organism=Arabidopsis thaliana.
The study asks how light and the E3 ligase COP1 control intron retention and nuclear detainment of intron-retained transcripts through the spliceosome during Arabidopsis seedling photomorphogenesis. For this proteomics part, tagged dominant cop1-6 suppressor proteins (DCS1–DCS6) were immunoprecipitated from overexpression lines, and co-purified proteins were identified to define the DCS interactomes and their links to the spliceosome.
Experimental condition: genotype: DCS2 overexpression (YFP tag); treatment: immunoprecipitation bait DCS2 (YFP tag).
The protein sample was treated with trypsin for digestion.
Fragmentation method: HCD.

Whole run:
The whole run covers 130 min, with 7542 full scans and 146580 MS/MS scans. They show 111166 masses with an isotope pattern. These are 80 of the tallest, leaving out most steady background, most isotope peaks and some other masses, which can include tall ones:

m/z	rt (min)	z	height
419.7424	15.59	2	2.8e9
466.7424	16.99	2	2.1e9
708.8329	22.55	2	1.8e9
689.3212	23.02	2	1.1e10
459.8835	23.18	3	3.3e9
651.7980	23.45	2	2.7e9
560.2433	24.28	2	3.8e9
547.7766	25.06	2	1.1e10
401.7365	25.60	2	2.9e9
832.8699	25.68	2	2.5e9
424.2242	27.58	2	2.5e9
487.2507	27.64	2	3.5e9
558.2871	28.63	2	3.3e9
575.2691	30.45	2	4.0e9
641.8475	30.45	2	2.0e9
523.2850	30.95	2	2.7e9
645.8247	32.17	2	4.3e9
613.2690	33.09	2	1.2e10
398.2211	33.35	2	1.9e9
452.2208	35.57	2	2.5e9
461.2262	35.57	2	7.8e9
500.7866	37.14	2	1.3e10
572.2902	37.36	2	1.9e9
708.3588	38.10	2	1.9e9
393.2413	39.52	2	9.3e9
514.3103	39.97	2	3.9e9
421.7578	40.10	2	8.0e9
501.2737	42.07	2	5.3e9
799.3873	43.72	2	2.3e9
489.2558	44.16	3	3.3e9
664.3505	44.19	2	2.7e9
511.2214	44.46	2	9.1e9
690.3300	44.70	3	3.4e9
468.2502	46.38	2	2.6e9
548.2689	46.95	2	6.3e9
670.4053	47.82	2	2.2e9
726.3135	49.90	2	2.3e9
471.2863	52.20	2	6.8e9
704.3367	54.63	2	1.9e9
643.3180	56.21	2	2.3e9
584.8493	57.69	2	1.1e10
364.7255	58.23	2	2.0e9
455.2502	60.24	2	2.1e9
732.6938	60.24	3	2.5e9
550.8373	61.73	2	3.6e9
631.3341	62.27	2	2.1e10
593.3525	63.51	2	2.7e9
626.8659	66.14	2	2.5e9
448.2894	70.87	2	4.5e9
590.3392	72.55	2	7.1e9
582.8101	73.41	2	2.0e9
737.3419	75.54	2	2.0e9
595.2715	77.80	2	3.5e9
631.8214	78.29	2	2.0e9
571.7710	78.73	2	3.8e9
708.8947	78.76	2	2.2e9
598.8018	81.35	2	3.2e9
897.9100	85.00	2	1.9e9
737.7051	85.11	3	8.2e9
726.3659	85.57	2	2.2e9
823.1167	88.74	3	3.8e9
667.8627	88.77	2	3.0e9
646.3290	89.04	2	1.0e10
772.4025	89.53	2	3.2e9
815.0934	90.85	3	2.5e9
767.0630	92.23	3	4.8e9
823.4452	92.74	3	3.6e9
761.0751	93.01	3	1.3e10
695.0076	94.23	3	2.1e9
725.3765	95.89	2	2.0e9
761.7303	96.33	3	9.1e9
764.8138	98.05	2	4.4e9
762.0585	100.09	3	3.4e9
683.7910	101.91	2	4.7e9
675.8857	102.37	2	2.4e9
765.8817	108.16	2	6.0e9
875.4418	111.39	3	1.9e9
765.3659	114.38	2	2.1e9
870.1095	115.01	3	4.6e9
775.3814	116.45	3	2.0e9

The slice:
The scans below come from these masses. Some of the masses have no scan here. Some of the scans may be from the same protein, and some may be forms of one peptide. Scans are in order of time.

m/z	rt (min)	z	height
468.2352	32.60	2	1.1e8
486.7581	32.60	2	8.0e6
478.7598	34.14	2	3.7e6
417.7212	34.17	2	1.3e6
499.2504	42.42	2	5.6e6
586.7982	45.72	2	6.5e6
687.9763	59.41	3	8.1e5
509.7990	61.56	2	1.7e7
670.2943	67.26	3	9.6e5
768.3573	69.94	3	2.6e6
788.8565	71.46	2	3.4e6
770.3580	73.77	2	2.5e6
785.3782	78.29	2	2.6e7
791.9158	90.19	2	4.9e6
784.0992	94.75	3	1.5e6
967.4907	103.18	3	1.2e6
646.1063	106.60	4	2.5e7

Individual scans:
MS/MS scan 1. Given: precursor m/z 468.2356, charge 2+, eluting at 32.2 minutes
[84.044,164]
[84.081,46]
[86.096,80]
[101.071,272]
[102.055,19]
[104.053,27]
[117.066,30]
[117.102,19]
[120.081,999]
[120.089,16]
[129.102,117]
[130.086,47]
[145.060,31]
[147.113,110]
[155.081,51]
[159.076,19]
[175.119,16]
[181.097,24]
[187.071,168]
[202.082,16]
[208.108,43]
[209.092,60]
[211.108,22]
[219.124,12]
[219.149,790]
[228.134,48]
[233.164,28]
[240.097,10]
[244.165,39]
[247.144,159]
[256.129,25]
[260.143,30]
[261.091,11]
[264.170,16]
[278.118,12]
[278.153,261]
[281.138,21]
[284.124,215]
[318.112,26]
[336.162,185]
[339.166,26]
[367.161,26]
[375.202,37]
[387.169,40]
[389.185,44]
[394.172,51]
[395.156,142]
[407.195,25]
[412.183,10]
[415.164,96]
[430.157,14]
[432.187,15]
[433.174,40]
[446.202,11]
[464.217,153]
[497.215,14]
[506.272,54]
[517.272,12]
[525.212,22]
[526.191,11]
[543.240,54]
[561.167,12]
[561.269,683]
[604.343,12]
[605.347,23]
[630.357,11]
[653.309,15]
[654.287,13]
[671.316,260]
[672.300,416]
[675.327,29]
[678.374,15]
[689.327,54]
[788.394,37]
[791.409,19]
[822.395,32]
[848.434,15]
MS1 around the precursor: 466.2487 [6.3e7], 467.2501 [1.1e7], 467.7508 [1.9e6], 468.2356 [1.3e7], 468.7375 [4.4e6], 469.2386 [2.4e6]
Annotated peaks: 120.081 [imm F], 219.149 [a2], 561.269 [y5], 672.300 [y6-NH3], 101.071 [imm Q], 278.153 [y2], 671.316 [y6-H2O], 284.124 [int. PGE], 336.162 [y6-H2O++], 187.071 [int. GE], 84.044 [imm E-H2O], 247.144 [b2], 464.217 [y4], 129.102 [y1-H2O], 147.113 [y1], 415.164 [int. PGEM], 689.327 [y6], 155.081 [int. PG], 228.134 [int. VQ], 130.086 [y1-NH3], 84.081 [imm K-NH3], 389.185 [y3-H2O], 788.394 [y7], 375.202 [b3], 260.143 [y2-H2O], 104.053 [imm M], 318.112 [int. GEM], 407.195 [y3], 281.138 [y5++], 102.055 [imm E], 159.076 [int. GE-CO], 261.091 [int. EM], 446.202 [y4-H2O], 412.183 [int. QPGE]
Interpretation: FVQPGEMK
P(correct): 0.99
Other candidates: none close

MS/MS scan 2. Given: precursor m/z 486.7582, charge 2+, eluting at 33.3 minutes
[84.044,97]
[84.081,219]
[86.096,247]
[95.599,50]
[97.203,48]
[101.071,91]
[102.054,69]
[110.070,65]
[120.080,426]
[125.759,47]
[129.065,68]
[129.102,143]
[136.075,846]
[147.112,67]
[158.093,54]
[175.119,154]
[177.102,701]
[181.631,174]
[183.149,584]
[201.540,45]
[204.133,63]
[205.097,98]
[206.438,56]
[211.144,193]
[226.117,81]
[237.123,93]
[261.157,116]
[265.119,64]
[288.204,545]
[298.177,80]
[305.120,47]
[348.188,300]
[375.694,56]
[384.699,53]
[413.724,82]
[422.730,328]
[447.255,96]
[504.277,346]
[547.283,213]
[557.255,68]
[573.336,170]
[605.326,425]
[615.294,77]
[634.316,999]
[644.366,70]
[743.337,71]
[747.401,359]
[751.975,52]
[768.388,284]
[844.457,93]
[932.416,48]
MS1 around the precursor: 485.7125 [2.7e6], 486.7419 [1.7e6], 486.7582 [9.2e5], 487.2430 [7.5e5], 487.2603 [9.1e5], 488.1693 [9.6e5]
Annotated peaks: 634.316 [y6], 288.204 [y2], 747.401 [y7], 422.730 [y8++], 86.096 [imm L/I], 547.283 [y5], 175.119 [y1], 844.457 [y8], 101.071 [a2], 413.724 [y8-H2O++], 226.117 [b3], 298.177 [int. PLS], 129.065 [b2], 557.255 [int. PLSGSD], 158.093 [y1-NH3]
Interpretation: GAPLSGSDLR
P(correct): 0.90
Other candidates: QPISSPTSR (0.10)

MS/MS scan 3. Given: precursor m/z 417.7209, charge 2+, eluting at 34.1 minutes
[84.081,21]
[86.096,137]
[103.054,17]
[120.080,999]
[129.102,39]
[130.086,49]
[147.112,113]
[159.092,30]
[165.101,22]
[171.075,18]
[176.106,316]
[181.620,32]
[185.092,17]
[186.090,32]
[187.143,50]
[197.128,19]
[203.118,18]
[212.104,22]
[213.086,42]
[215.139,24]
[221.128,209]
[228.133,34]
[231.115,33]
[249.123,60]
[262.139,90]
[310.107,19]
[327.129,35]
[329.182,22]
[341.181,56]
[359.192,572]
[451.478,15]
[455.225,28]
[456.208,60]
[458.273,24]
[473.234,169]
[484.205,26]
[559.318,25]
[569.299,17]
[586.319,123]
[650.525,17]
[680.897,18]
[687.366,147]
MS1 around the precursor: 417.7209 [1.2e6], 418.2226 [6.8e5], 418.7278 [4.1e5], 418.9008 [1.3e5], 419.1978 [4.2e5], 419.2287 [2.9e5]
Annotated peaks: 120.080 [imm F], 359.192 [y3], 221.128 [a2], 473.234 [y4], 687.366 [y6], 86.096 [imm L/I], 586.319 [y5], 147.112 [y1], 262.139 [y2], 456.208 [y4-NH3], 249.123 [b2], 341.181 [y3-H2O], 187.143 [int. TI-CO], 130.086 [y1-NH3], 213.086 [int. PD], 129.102 [y1-H2O], 327.129 [int. NPD], 228.133 [int. IN], 231.115 [b2-H2O], 455.225 [y4-H2O], 215.139 [int. TI], 329.182 [int. TIN], 212.104 [int. NP], 84.081 [imm K-NH3], 197.128 [int. TI-H2O], 185.092 [int. PD-CO]
Interpretation: FTINPDK
P(correct): 0.99
Other candidates: none close

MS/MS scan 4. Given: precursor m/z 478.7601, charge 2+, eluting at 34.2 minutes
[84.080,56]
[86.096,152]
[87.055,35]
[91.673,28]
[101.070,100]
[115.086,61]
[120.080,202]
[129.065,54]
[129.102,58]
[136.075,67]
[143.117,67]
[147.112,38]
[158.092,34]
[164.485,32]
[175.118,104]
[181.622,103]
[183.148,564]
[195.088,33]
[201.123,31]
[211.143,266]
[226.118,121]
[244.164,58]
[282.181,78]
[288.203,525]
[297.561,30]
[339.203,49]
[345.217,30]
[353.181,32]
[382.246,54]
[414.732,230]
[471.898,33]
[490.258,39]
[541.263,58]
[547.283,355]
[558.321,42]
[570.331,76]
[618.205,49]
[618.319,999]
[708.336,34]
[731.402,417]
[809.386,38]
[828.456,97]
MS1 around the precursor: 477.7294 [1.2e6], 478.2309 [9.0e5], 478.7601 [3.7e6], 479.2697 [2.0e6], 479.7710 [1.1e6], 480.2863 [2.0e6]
Annotated peaks: 618.319 [y6], 183.148 [int. PL-CO], 288.203 [y2], 731.402 [y7], 547.283 [y5], 211.143 [int. PL], 414.732 [y8++], 86.096 [imm L/I], 226.118 [b3], 175.118 [y1], 101.070 [a2], 828.456 [y8], 282.181 [int. APL], 541.263 [int. PLAGSD], 129.065 [b2], 339.203 [b4], 490.258 [y4], 158.092 [y1-NH3]
Interpretation: GAPLAGSDLR
P(correct): 0.99
Other candidates: none close

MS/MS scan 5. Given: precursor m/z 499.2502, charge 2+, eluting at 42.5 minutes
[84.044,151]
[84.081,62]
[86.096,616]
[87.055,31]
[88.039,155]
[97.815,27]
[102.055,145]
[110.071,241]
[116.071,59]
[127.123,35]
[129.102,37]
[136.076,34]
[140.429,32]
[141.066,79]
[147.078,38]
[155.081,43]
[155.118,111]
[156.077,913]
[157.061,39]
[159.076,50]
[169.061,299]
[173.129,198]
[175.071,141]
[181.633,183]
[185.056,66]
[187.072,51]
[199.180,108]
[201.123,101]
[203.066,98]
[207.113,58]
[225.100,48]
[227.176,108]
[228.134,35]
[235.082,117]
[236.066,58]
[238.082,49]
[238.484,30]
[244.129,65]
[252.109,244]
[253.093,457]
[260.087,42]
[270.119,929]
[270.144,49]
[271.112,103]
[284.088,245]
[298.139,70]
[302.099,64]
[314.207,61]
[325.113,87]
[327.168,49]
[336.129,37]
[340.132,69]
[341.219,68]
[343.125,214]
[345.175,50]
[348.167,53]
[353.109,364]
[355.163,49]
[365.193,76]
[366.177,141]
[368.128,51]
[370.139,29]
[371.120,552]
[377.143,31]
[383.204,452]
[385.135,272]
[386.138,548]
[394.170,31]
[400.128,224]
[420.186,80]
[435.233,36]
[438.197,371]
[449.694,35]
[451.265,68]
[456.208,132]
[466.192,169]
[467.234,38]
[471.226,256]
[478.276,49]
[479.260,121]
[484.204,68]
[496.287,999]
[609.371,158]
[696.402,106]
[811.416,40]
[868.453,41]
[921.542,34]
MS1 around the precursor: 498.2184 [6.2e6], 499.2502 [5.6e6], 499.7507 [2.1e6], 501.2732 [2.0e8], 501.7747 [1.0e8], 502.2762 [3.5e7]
Annotated peaks: 496.287 [y4], 270.119 [y2], 156.077 [y1], 86.096 [imm L/I], 371.120 [b4-H2O], 253.093 [y2-NH3], 383.204 [y3], 169.061 [b2-H2O], 284.088 [b3-H2O], 252.109 [y2-H2O], 110.071 [imm H], 173.129 [int. SI-CO], 609.371 [y5], 88.039 [imm D], 84.044 [imm E-H2O], 102.055 [a1], 175.071 [int. DS-CO], 366.177 [y3-NH3], 479.260 [y4-NH3], 199.180 [int. IL-CO], 227.176 [int. IL], 696.402 [y6], 201.123 [int. SI], 203.066 [int. DS], 365.193 [y3-H2O], 484.204 [b5-H2O], 341.219 [int. LIN], 185.056 [int. DS-H2O], 302.099 [b3], 314.207 [int. SIL], 187.072 [b2], 159.076 [a2], 478.276 [y4-H2O], 260.087 [int. GDS], 868.453 [y8], 228.134 [int. IN], 87.055 [imm N]
Interpretation: EGDSILINH
P(correct): 0.99
Other candidates: none close

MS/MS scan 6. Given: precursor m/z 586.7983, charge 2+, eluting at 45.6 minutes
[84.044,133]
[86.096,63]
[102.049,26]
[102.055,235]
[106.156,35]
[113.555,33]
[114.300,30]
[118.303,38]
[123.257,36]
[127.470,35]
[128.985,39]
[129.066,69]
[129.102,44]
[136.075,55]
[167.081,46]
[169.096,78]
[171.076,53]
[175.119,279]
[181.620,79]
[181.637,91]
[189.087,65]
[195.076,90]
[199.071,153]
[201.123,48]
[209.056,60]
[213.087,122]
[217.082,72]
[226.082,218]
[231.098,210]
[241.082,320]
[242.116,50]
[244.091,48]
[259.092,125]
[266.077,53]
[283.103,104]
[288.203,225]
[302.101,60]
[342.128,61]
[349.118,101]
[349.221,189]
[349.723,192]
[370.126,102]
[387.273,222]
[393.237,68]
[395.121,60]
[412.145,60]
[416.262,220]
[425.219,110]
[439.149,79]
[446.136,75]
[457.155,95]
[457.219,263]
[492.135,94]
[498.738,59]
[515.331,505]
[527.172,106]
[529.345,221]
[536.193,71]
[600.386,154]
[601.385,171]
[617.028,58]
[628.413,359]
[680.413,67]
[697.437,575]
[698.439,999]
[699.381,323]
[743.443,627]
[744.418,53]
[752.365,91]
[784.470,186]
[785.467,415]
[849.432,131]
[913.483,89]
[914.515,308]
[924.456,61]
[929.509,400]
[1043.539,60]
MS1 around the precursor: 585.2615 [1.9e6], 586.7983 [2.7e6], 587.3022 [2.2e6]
Annotated peaks: 743.443 [y6], 515.331 [y4], 929.509 [y8], 628.413 [y5], 175.119 [y1], 102.055 [a1], 288.203 [y2], 387.273 [y3], 226.082 [b2-H2O], 84.044 [imm E-H2O], 527.172 [b5-H2O], 283.103 [b3-H2O], 86.096 [imm L/I], 1043.539 [y9], 412.145 [b4-H2O], 302.101 [int. GED], 244.091 [b2]
Interpretation: ENGEDLQVLR
P(correct): 0.50
Other candidates: ENGEDIQVLR (0.50)
Another precursor seems to contribute: EEESPALGAIR, charge 2, m/z 586.30; its peaks: 259.092 [b2], 416.262 [y4], 529.345 [y5], 600.386 [y6], 697.437 [y7], 784.470 [y8]

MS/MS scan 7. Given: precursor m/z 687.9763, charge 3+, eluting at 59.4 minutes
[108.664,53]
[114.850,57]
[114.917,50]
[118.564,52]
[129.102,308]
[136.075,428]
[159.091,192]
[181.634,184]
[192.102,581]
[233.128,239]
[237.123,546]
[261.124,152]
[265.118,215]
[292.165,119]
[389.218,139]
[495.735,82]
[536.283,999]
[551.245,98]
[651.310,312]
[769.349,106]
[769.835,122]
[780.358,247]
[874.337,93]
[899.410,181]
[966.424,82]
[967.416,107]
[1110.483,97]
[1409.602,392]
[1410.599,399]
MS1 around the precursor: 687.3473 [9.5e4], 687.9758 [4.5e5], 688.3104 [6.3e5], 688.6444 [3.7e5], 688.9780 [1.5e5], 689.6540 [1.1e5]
Annotated peaks: 536.283 [y4], 237.123 [a2], 136.075 [imm Y], 1410.599 [y12 iso1], 1409.602 [y12], 651.310 [y5], 780.358 [y6], 233.128 [int. PY-CO], 265.118 [b2], 159.091 [imm W], 899.410 [y15++], 261.124 [int. PY], 389.218 [int. PYK], 292.165 [int. YK], 769.349 [y13++], 1110.483 [y9], 966.424 [y7]
Interpretation: YTPYKPSDGSWEDPTYR
P(correct): 0.99
Other candidates: none close

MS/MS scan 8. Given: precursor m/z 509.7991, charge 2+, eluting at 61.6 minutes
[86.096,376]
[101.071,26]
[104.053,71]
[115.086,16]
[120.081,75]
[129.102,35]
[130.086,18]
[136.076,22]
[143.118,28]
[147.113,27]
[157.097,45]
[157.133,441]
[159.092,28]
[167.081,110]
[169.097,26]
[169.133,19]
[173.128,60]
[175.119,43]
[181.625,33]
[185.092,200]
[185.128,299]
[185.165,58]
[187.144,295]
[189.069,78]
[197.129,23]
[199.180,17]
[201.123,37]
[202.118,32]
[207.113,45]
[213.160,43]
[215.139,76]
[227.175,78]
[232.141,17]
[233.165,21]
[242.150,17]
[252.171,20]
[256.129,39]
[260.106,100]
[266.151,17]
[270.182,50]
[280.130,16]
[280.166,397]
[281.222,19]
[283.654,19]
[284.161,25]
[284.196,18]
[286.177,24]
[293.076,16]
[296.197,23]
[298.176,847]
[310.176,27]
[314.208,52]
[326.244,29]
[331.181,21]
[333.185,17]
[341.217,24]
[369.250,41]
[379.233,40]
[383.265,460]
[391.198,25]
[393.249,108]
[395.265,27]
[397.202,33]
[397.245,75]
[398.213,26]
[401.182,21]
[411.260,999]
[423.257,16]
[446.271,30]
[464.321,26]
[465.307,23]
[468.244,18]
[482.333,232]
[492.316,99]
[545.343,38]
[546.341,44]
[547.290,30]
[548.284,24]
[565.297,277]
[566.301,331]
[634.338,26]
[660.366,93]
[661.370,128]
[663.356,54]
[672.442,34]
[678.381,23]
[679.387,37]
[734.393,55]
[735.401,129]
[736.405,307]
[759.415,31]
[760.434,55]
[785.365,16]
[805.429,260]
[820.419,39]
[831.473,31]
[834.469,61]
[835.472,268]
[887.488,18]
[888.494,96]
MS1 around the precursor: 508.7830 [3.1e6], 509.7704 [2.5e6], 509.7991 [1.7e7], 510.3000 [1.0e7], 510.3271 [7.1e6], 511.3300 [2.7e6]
Annotated peaks: 383.265 [int. LVGL], 157.133 [a2], 86.096 [imm L/I], 185.128 [b2], 565.297 [y5], 735.401 [y7], 660.366 [y6-H2O], 834.469 [y8], 270.182 [int. LVG], 256.129 [int. PAS], 129.102 [y1-H2O], 547.290 [y5-H2O], 147.113 [y1], 310.176 [y2], 341.217 [b4], 678.381 [y6], 136.076 [imm Y], 331.181 [y6-NH3++], 284.196 [b3], 468.244 [y4], 130.086 [y1-NH3]
Interpretation: ALVGLPASYK
P(correct): 0.98
Other candidates: none close

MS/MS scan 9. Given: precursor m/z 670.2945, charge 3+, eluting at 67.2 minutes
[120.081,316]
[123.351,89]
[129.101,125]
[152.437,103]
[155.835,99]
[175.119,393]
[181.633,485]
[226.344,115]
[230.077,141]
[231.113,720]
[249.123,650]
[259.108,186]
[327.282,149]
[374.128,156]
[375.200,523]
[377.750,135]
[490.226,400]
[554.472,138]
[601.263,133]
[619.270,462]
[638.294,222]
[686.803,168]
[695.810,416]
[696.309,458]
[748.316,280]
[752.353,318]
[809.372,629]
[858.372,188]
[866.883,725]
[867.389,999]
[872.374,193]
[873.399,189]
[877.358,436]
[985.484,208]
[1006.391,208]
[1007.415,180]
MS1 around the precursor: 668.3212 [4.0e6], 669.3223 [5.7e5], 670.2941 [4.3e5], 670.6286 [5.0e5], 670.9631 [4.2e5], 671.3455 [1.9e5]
Annotated peaks: 867.389 [y14++ iso1], 866.883 [y14++], 249.123 [a2], 809.372 [y13++], 375.200 [y3], 619.270 [b5], 696.309 [b11++ iso1], 877.358 [y7], 695.810 [b11++], 490.226 [y4], 175.119 [y1], 752.353 [y12++], 120.081 [imm F], 748.316 [y6], 638.294 [y10++], 985.484 [b8-H2O], 1006.391 [y8], 872.374 [b7-H2O], 858.372 [y14-NH3++], 259.108 [b2-H2O], 686.803 [b11-H2O++], 374.128 [b3-H2O], 230.077 [int. DN], 601.263 [b5-H2O]
Interpretation: EFDNLDRIEEEEDAER
P(correct): 0.99
Other candidates: none close

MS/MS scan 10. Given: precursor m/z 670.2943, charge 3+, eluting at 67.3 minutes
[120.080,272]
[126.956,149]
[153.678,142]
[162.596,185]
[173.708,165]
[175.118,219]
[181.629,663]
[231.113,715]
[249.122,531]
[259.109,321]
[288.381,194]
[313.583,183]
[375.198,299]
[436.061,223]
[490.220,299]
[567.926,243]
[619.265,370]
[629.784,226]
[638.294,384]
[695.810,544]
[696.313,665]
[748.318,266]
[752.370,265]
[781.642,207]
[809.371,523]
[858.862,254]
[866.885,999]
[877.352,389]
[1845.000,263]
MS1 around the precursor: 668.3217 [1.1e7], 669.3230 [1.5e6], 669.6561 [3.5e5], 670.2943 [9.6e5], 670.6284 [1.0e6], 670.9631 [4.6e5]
The same precursor as scan 9 and at about the same time. Recurring here: that scan's y1, y3, y4, y6, y7, y10++, y13++ and y14++.
Annotated peaks: 866.885 [y14++], 696.313 [b11++ iso1], 695.810 [b11++], 249.122 [a2], 809.371 [y13++], 877.352 [y7], 638.294 [y10++], 259.109 [b2-H2O], 375.198 [y3], 490.220 [y4], 120.080 [imm F], 748.318 [y6], 629.784 [y10-NH3++], 175.118 [y1]
Interpretation: EFDNLDRIEEEEDAER
P(correct): 0.99
Other candidates: none close

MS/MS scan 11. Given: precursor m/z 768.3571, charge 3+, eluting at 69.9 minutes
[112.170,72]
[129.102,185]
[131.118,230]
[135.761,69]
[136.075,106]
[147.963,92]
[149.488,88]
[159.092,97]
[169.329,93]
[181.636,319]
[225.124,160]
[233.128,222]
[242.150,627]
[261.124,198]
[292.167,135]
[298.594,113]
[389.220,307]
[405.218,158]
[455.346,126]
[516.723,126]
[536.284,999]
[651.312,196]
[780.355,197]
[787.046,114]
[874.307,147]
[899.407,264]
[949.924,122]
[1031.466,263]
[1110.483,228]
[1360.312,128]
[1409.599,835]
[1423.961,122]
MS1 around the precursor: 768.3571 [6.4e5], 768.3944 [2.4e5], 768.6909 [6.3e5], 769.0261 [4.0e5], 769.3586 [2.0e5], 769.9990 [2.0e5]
Against scan 7, the neutral mass is about 241.14 Da heavier. Recurring here: that scan's y4, y5, y6, y9, y12 and y15++.
Annotated peaks: 536.284 [y4], 1409.599 [y12], 242.150 [b2], 389.220 [int. PYK], 899.407 [y15++], 1031.466 [y17++], 1110.483 [y9], 233.128 [int. PY-CO], 261.124 [int. PY], 780.355 [y6], 651.312 [y5], 225.124 [b2-NH3], 405.218 [b3], 292.167 [int. YK], 949.924 [y16++], 136.075 [imm Y], 159.092 [imm W]
Interpretation: IQYTPYKPSDGSWEDPTYR
P(correct): 0.90
Other candidates: none close

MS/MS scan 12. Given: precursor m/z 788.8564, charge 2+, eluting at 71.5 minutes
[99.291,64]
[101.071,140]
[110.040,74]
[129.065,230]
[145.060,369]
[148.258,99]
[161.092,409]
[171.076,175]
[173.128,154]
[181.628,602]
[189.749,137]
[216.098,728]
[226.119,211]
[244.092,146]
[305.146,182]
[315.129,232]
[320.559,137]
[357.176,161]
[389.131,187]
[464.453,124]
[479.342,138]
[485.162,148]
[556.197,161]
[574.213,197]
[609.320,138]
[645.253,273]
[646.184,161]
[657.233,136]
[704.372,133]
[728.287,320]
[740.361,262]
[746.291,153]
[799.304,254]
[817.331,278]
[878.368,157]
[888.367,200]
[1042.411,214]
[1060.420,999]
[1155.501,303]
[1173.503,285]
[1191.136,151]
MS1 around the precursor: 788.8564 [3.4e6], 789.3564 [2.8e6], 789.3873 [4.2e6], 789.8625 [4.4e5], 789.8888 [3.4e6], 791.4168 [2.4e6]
Annotated peaks: 1060.420 [b13], 216.098 [int. SGA], 161.092 [y2], 145.060 [int. SG], 728.287 [b9-H2O], 1155.501 [b14-H2O], 1173.503 [b14], 817.331 [b10], 645.253 [b8], 315.129 [int. AAGD], 129.065 [int. GA], 1042.411 [b13-H2O], 888.367 [b11], 574.213 [b7], 389.131 [b4], 305.146 [y4], 357.176 [int. AGDL], 556.197 [b7-H2O], 746.291 [b9], 485.162 [b6-H2O], 244.092 [int. AGD], 101.071 [int. GA-CO]
Interpretation: ASDDGGAATAAGDLVSGAA
P(correct): 0.99
Other candidates: none close

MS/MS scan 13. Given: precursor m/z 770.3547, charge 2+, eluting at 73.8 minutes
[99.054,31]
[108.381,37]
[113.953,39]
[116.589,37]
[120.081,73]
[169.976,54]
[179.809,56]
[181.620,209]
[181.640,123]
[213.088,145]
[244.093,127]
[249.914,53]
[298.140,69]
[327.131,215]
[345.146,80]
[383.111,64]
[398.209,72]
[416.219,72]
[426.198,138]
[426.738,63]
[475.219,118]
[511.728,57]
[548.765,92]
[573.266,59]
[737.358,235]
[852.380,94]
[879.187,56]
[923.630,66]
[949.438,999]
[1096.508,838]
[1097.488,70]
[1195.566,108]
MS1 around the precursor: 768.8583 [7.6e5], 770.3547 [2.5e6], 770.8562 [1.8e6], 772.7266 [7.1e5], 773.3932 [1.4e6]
Annotated peaks: 949.438 [y8], 1096.508 [y9], 737.358 [y6], 327.131 [b4-H2O], 213.088 [int. PD], 426.198 [b5-H2O], 244.093 [b3], 475.219 [y8++], 1195.566 [y10], 852.380 [y7], 548.765 [y9++], 345.146 [b4], 120.081 [imm F], 573.266 [b6-H2O]
Interpretation: GGETVFPDAQEFSR
P(correct): 0.90
Other candidates: none close

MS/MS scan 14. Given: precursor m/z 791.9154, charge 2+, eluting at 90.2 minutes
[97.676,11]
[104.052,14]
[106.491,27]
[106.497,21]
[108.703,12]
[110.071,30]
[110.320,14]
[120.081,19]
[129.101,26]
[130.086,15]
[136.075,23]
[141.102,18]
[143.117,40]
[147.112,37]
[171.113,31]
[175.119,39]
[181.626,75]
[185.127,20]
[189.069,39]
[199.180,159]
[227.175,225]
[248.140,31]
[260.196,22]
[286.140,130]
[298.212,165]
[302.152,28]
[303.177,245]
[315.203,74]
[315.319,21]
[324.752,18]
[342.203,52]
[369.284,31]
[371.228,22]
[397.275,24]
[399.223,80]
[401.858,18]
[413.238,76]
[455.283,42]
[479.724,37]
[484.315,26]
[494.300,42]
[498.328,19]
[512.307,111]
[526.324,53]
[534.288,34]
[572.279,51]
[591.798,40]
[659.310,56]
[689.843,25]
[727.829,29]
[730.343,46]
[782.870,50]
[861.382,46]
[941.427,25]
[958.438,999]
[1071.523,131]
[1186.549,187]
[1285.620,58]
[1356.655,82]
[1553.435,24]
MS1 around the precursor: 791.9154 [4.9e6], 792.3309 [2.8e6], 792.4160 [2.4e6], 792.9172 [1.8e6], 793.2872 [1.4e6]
Annotated peaks: 958.438 [y9], 303.177 [y2], 227.175 [b2], 1186.549 [y11], 298.212 [b3], 199.180 [a2], 1071.523 [y10], 286.140 [int. AVD], 512.307 [b5], 1356.655 [y13], 399.223 [int. LAVD], 1285.620 [y12], 659.310 [y6], 572.279 [y5], 730.343 [y7], 861.382 [y8], 494.300 [b5-H2O], 143.117 [int. AV-CO], 175.119 [y1], 479.724 [y9++], 171.113 [int. AV], 484.315 [a5], 185.127 [int. LA], 104.052 [imm M]
Interpretation: LLAVDIPMASGPDQR
P(correct): 0.99
Other candidates: none close

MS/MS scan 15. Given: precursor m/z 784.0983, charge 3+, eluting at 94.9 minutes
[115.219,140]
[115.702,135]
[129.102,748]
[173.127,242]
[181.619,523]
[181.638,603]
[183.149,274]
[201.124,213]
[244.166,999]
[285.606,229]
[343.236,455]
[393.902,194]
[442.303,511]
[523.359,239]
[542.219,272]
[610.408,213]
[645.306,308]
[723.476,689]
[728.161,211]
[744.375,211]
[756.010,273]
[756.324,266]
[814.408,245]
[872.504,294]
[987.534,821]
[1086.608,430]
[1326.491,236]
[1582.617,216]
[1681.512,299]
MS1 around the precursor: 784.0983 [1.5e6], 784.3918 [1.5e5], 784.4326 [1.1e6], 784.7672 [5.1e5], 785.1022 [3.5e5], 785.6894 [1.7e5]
Annotated peaks: 244.166 [y2], 987.534 [y9], 129.102 [y1-H2O], 723.476 [b7], 442.303 [b4], 343.236 [y3], 1086.608 [y10], 872.504 [y8], 542.219 [int. PNSNE], 814.408 [y15++], 173.127 [a2], 201.124 [b2]
Interpretation: SLKLPIAPNSNEVDTESLVVPK
P(correct): 0.90
Other candidates: none close

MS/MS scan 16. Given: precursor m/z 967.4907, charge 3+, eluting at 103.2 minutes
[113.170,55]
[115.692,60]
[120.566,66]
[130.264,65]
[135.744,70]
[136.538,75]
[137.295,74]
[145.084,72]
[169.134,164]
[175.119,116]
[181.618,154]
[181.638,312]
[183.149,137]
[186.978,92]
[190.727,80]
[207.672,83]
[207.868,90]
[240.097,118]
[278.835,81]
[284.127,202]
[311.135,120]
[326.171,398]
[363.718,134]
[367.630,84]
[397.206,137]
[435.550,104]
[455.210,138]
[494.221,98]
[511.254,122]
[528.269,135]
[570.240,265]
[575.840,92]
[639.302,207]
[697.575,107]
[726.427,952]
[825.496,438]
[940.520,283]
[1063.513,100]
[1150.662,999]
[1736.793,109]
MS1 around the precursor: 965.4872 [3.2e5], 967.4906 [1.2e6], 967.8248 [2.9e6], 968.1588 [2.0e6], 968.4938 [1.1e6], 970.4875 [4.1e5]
Annotated peaks: 1150.662 [y10], 726.427 [y6], 825.496 [y7], 326.171 [int. PVE], 940.520 [y8], 570.240 [int. PVEED], 284.127 [int. PGE], 397.206 [int. APVE], 363.718 [y6++], 511.254 [int. PGELN], 311.135 [b3-H2O], 240.097 [b2-H2O], 175.119 [y1], 575.840 [y10++]
Interpretation: EQAPVEEDITPGELNQPIDVPQLNVR
P(correct): 0.60
Other candidates: none of these (0.40)

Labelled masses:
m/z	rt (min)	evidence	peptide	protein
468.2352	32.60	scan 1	FVQPGEMK	SSU1
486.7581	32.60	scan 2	GAPLSGSDLR	a variant or close relative of Thioredoxin domain-containing protein (A0A178VM82)
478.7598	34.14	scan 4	GAPLAGSDLR	Thioredoxin domain-containing protein (A0A178VM82)
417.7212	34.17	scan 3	FTINPDK	Thioredoxin domain-containing protein (A0A178VM82)
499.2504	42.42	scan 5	EGDSILINH	SSU1
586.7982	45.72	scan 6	ENGEDLQVLR (I or L uncertain)	P4H2 (or a close relative)
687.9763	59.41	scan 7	YTPYKPSDGSWEDPTYR	Pyridine nucleotide-disulfide oxidoreductase domain-containing protein 2 (A0A7G2FJC2)
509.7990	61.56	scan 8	ALVGLPASYK	SSU1
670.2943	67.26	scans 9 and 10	EFDNLDRIEEEEDAER	Thioredoxin domain-containing protein (A0A178VM82)
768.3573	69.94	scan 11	IQYTPYKPSDGSWEDPTYR	Pyridine nucleotide-disulfide oxidoreductase domain-containing protein 2 (A0A7G2FJC2)
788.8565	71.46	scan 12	ASDDGGAATAAGDLVSGAA	PSRP6
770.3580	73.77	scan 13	GGETVFPDAQEFSR	P4H2
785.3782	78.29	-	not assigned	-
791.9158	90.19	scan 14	LLAVDIPMASGPDQR	Thioredoxin domain-containing protein (A0A178VM82)
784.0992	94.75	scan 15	SLKLPIAPNSNEVDTESLVVPK	hypothetical protein (A0A7G2DSW7)
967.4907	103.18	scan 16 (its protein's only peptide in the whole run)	EQAPVEEDITPGELNQPIDVPQLNVR (uncertain)	hypothetical protein (A0A178VV31), if the peptide is right (rests on one peptide)
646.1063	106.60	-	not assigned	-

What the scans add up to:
- Scans 1, 5 and 8: 3 peptides of 3-isopropylmalate dehydratase small subunit 1 (SSU1, Q9ZW85). These scans cover residues 109-118, 121-128 and 205-213 of its 251 residues.
- Scans 2, 3, 4, 9, 10 and 14: 5 peptides of Thioredoxin domain-containing protein (AXX17_At3g51050, A0A178VM82) or of its close relatives.
- Scans 6 and 13: 2 peptides of Prolyl 4-hydroxylase 2 (P4H2, F4JAU3). These scans cover residues 120-129 and 169-182 of its 299 residues. 1 of the peptides could also come from a close relative.
- Scans 7 and 11: 2 peptides of Pyridine nucleotide-disulfide oxidoreductase domain-containing protein 2 (AT9943_LOCUS21735, A0A7G2FJC2). These scans cover residues 710-728 of its 974 residues.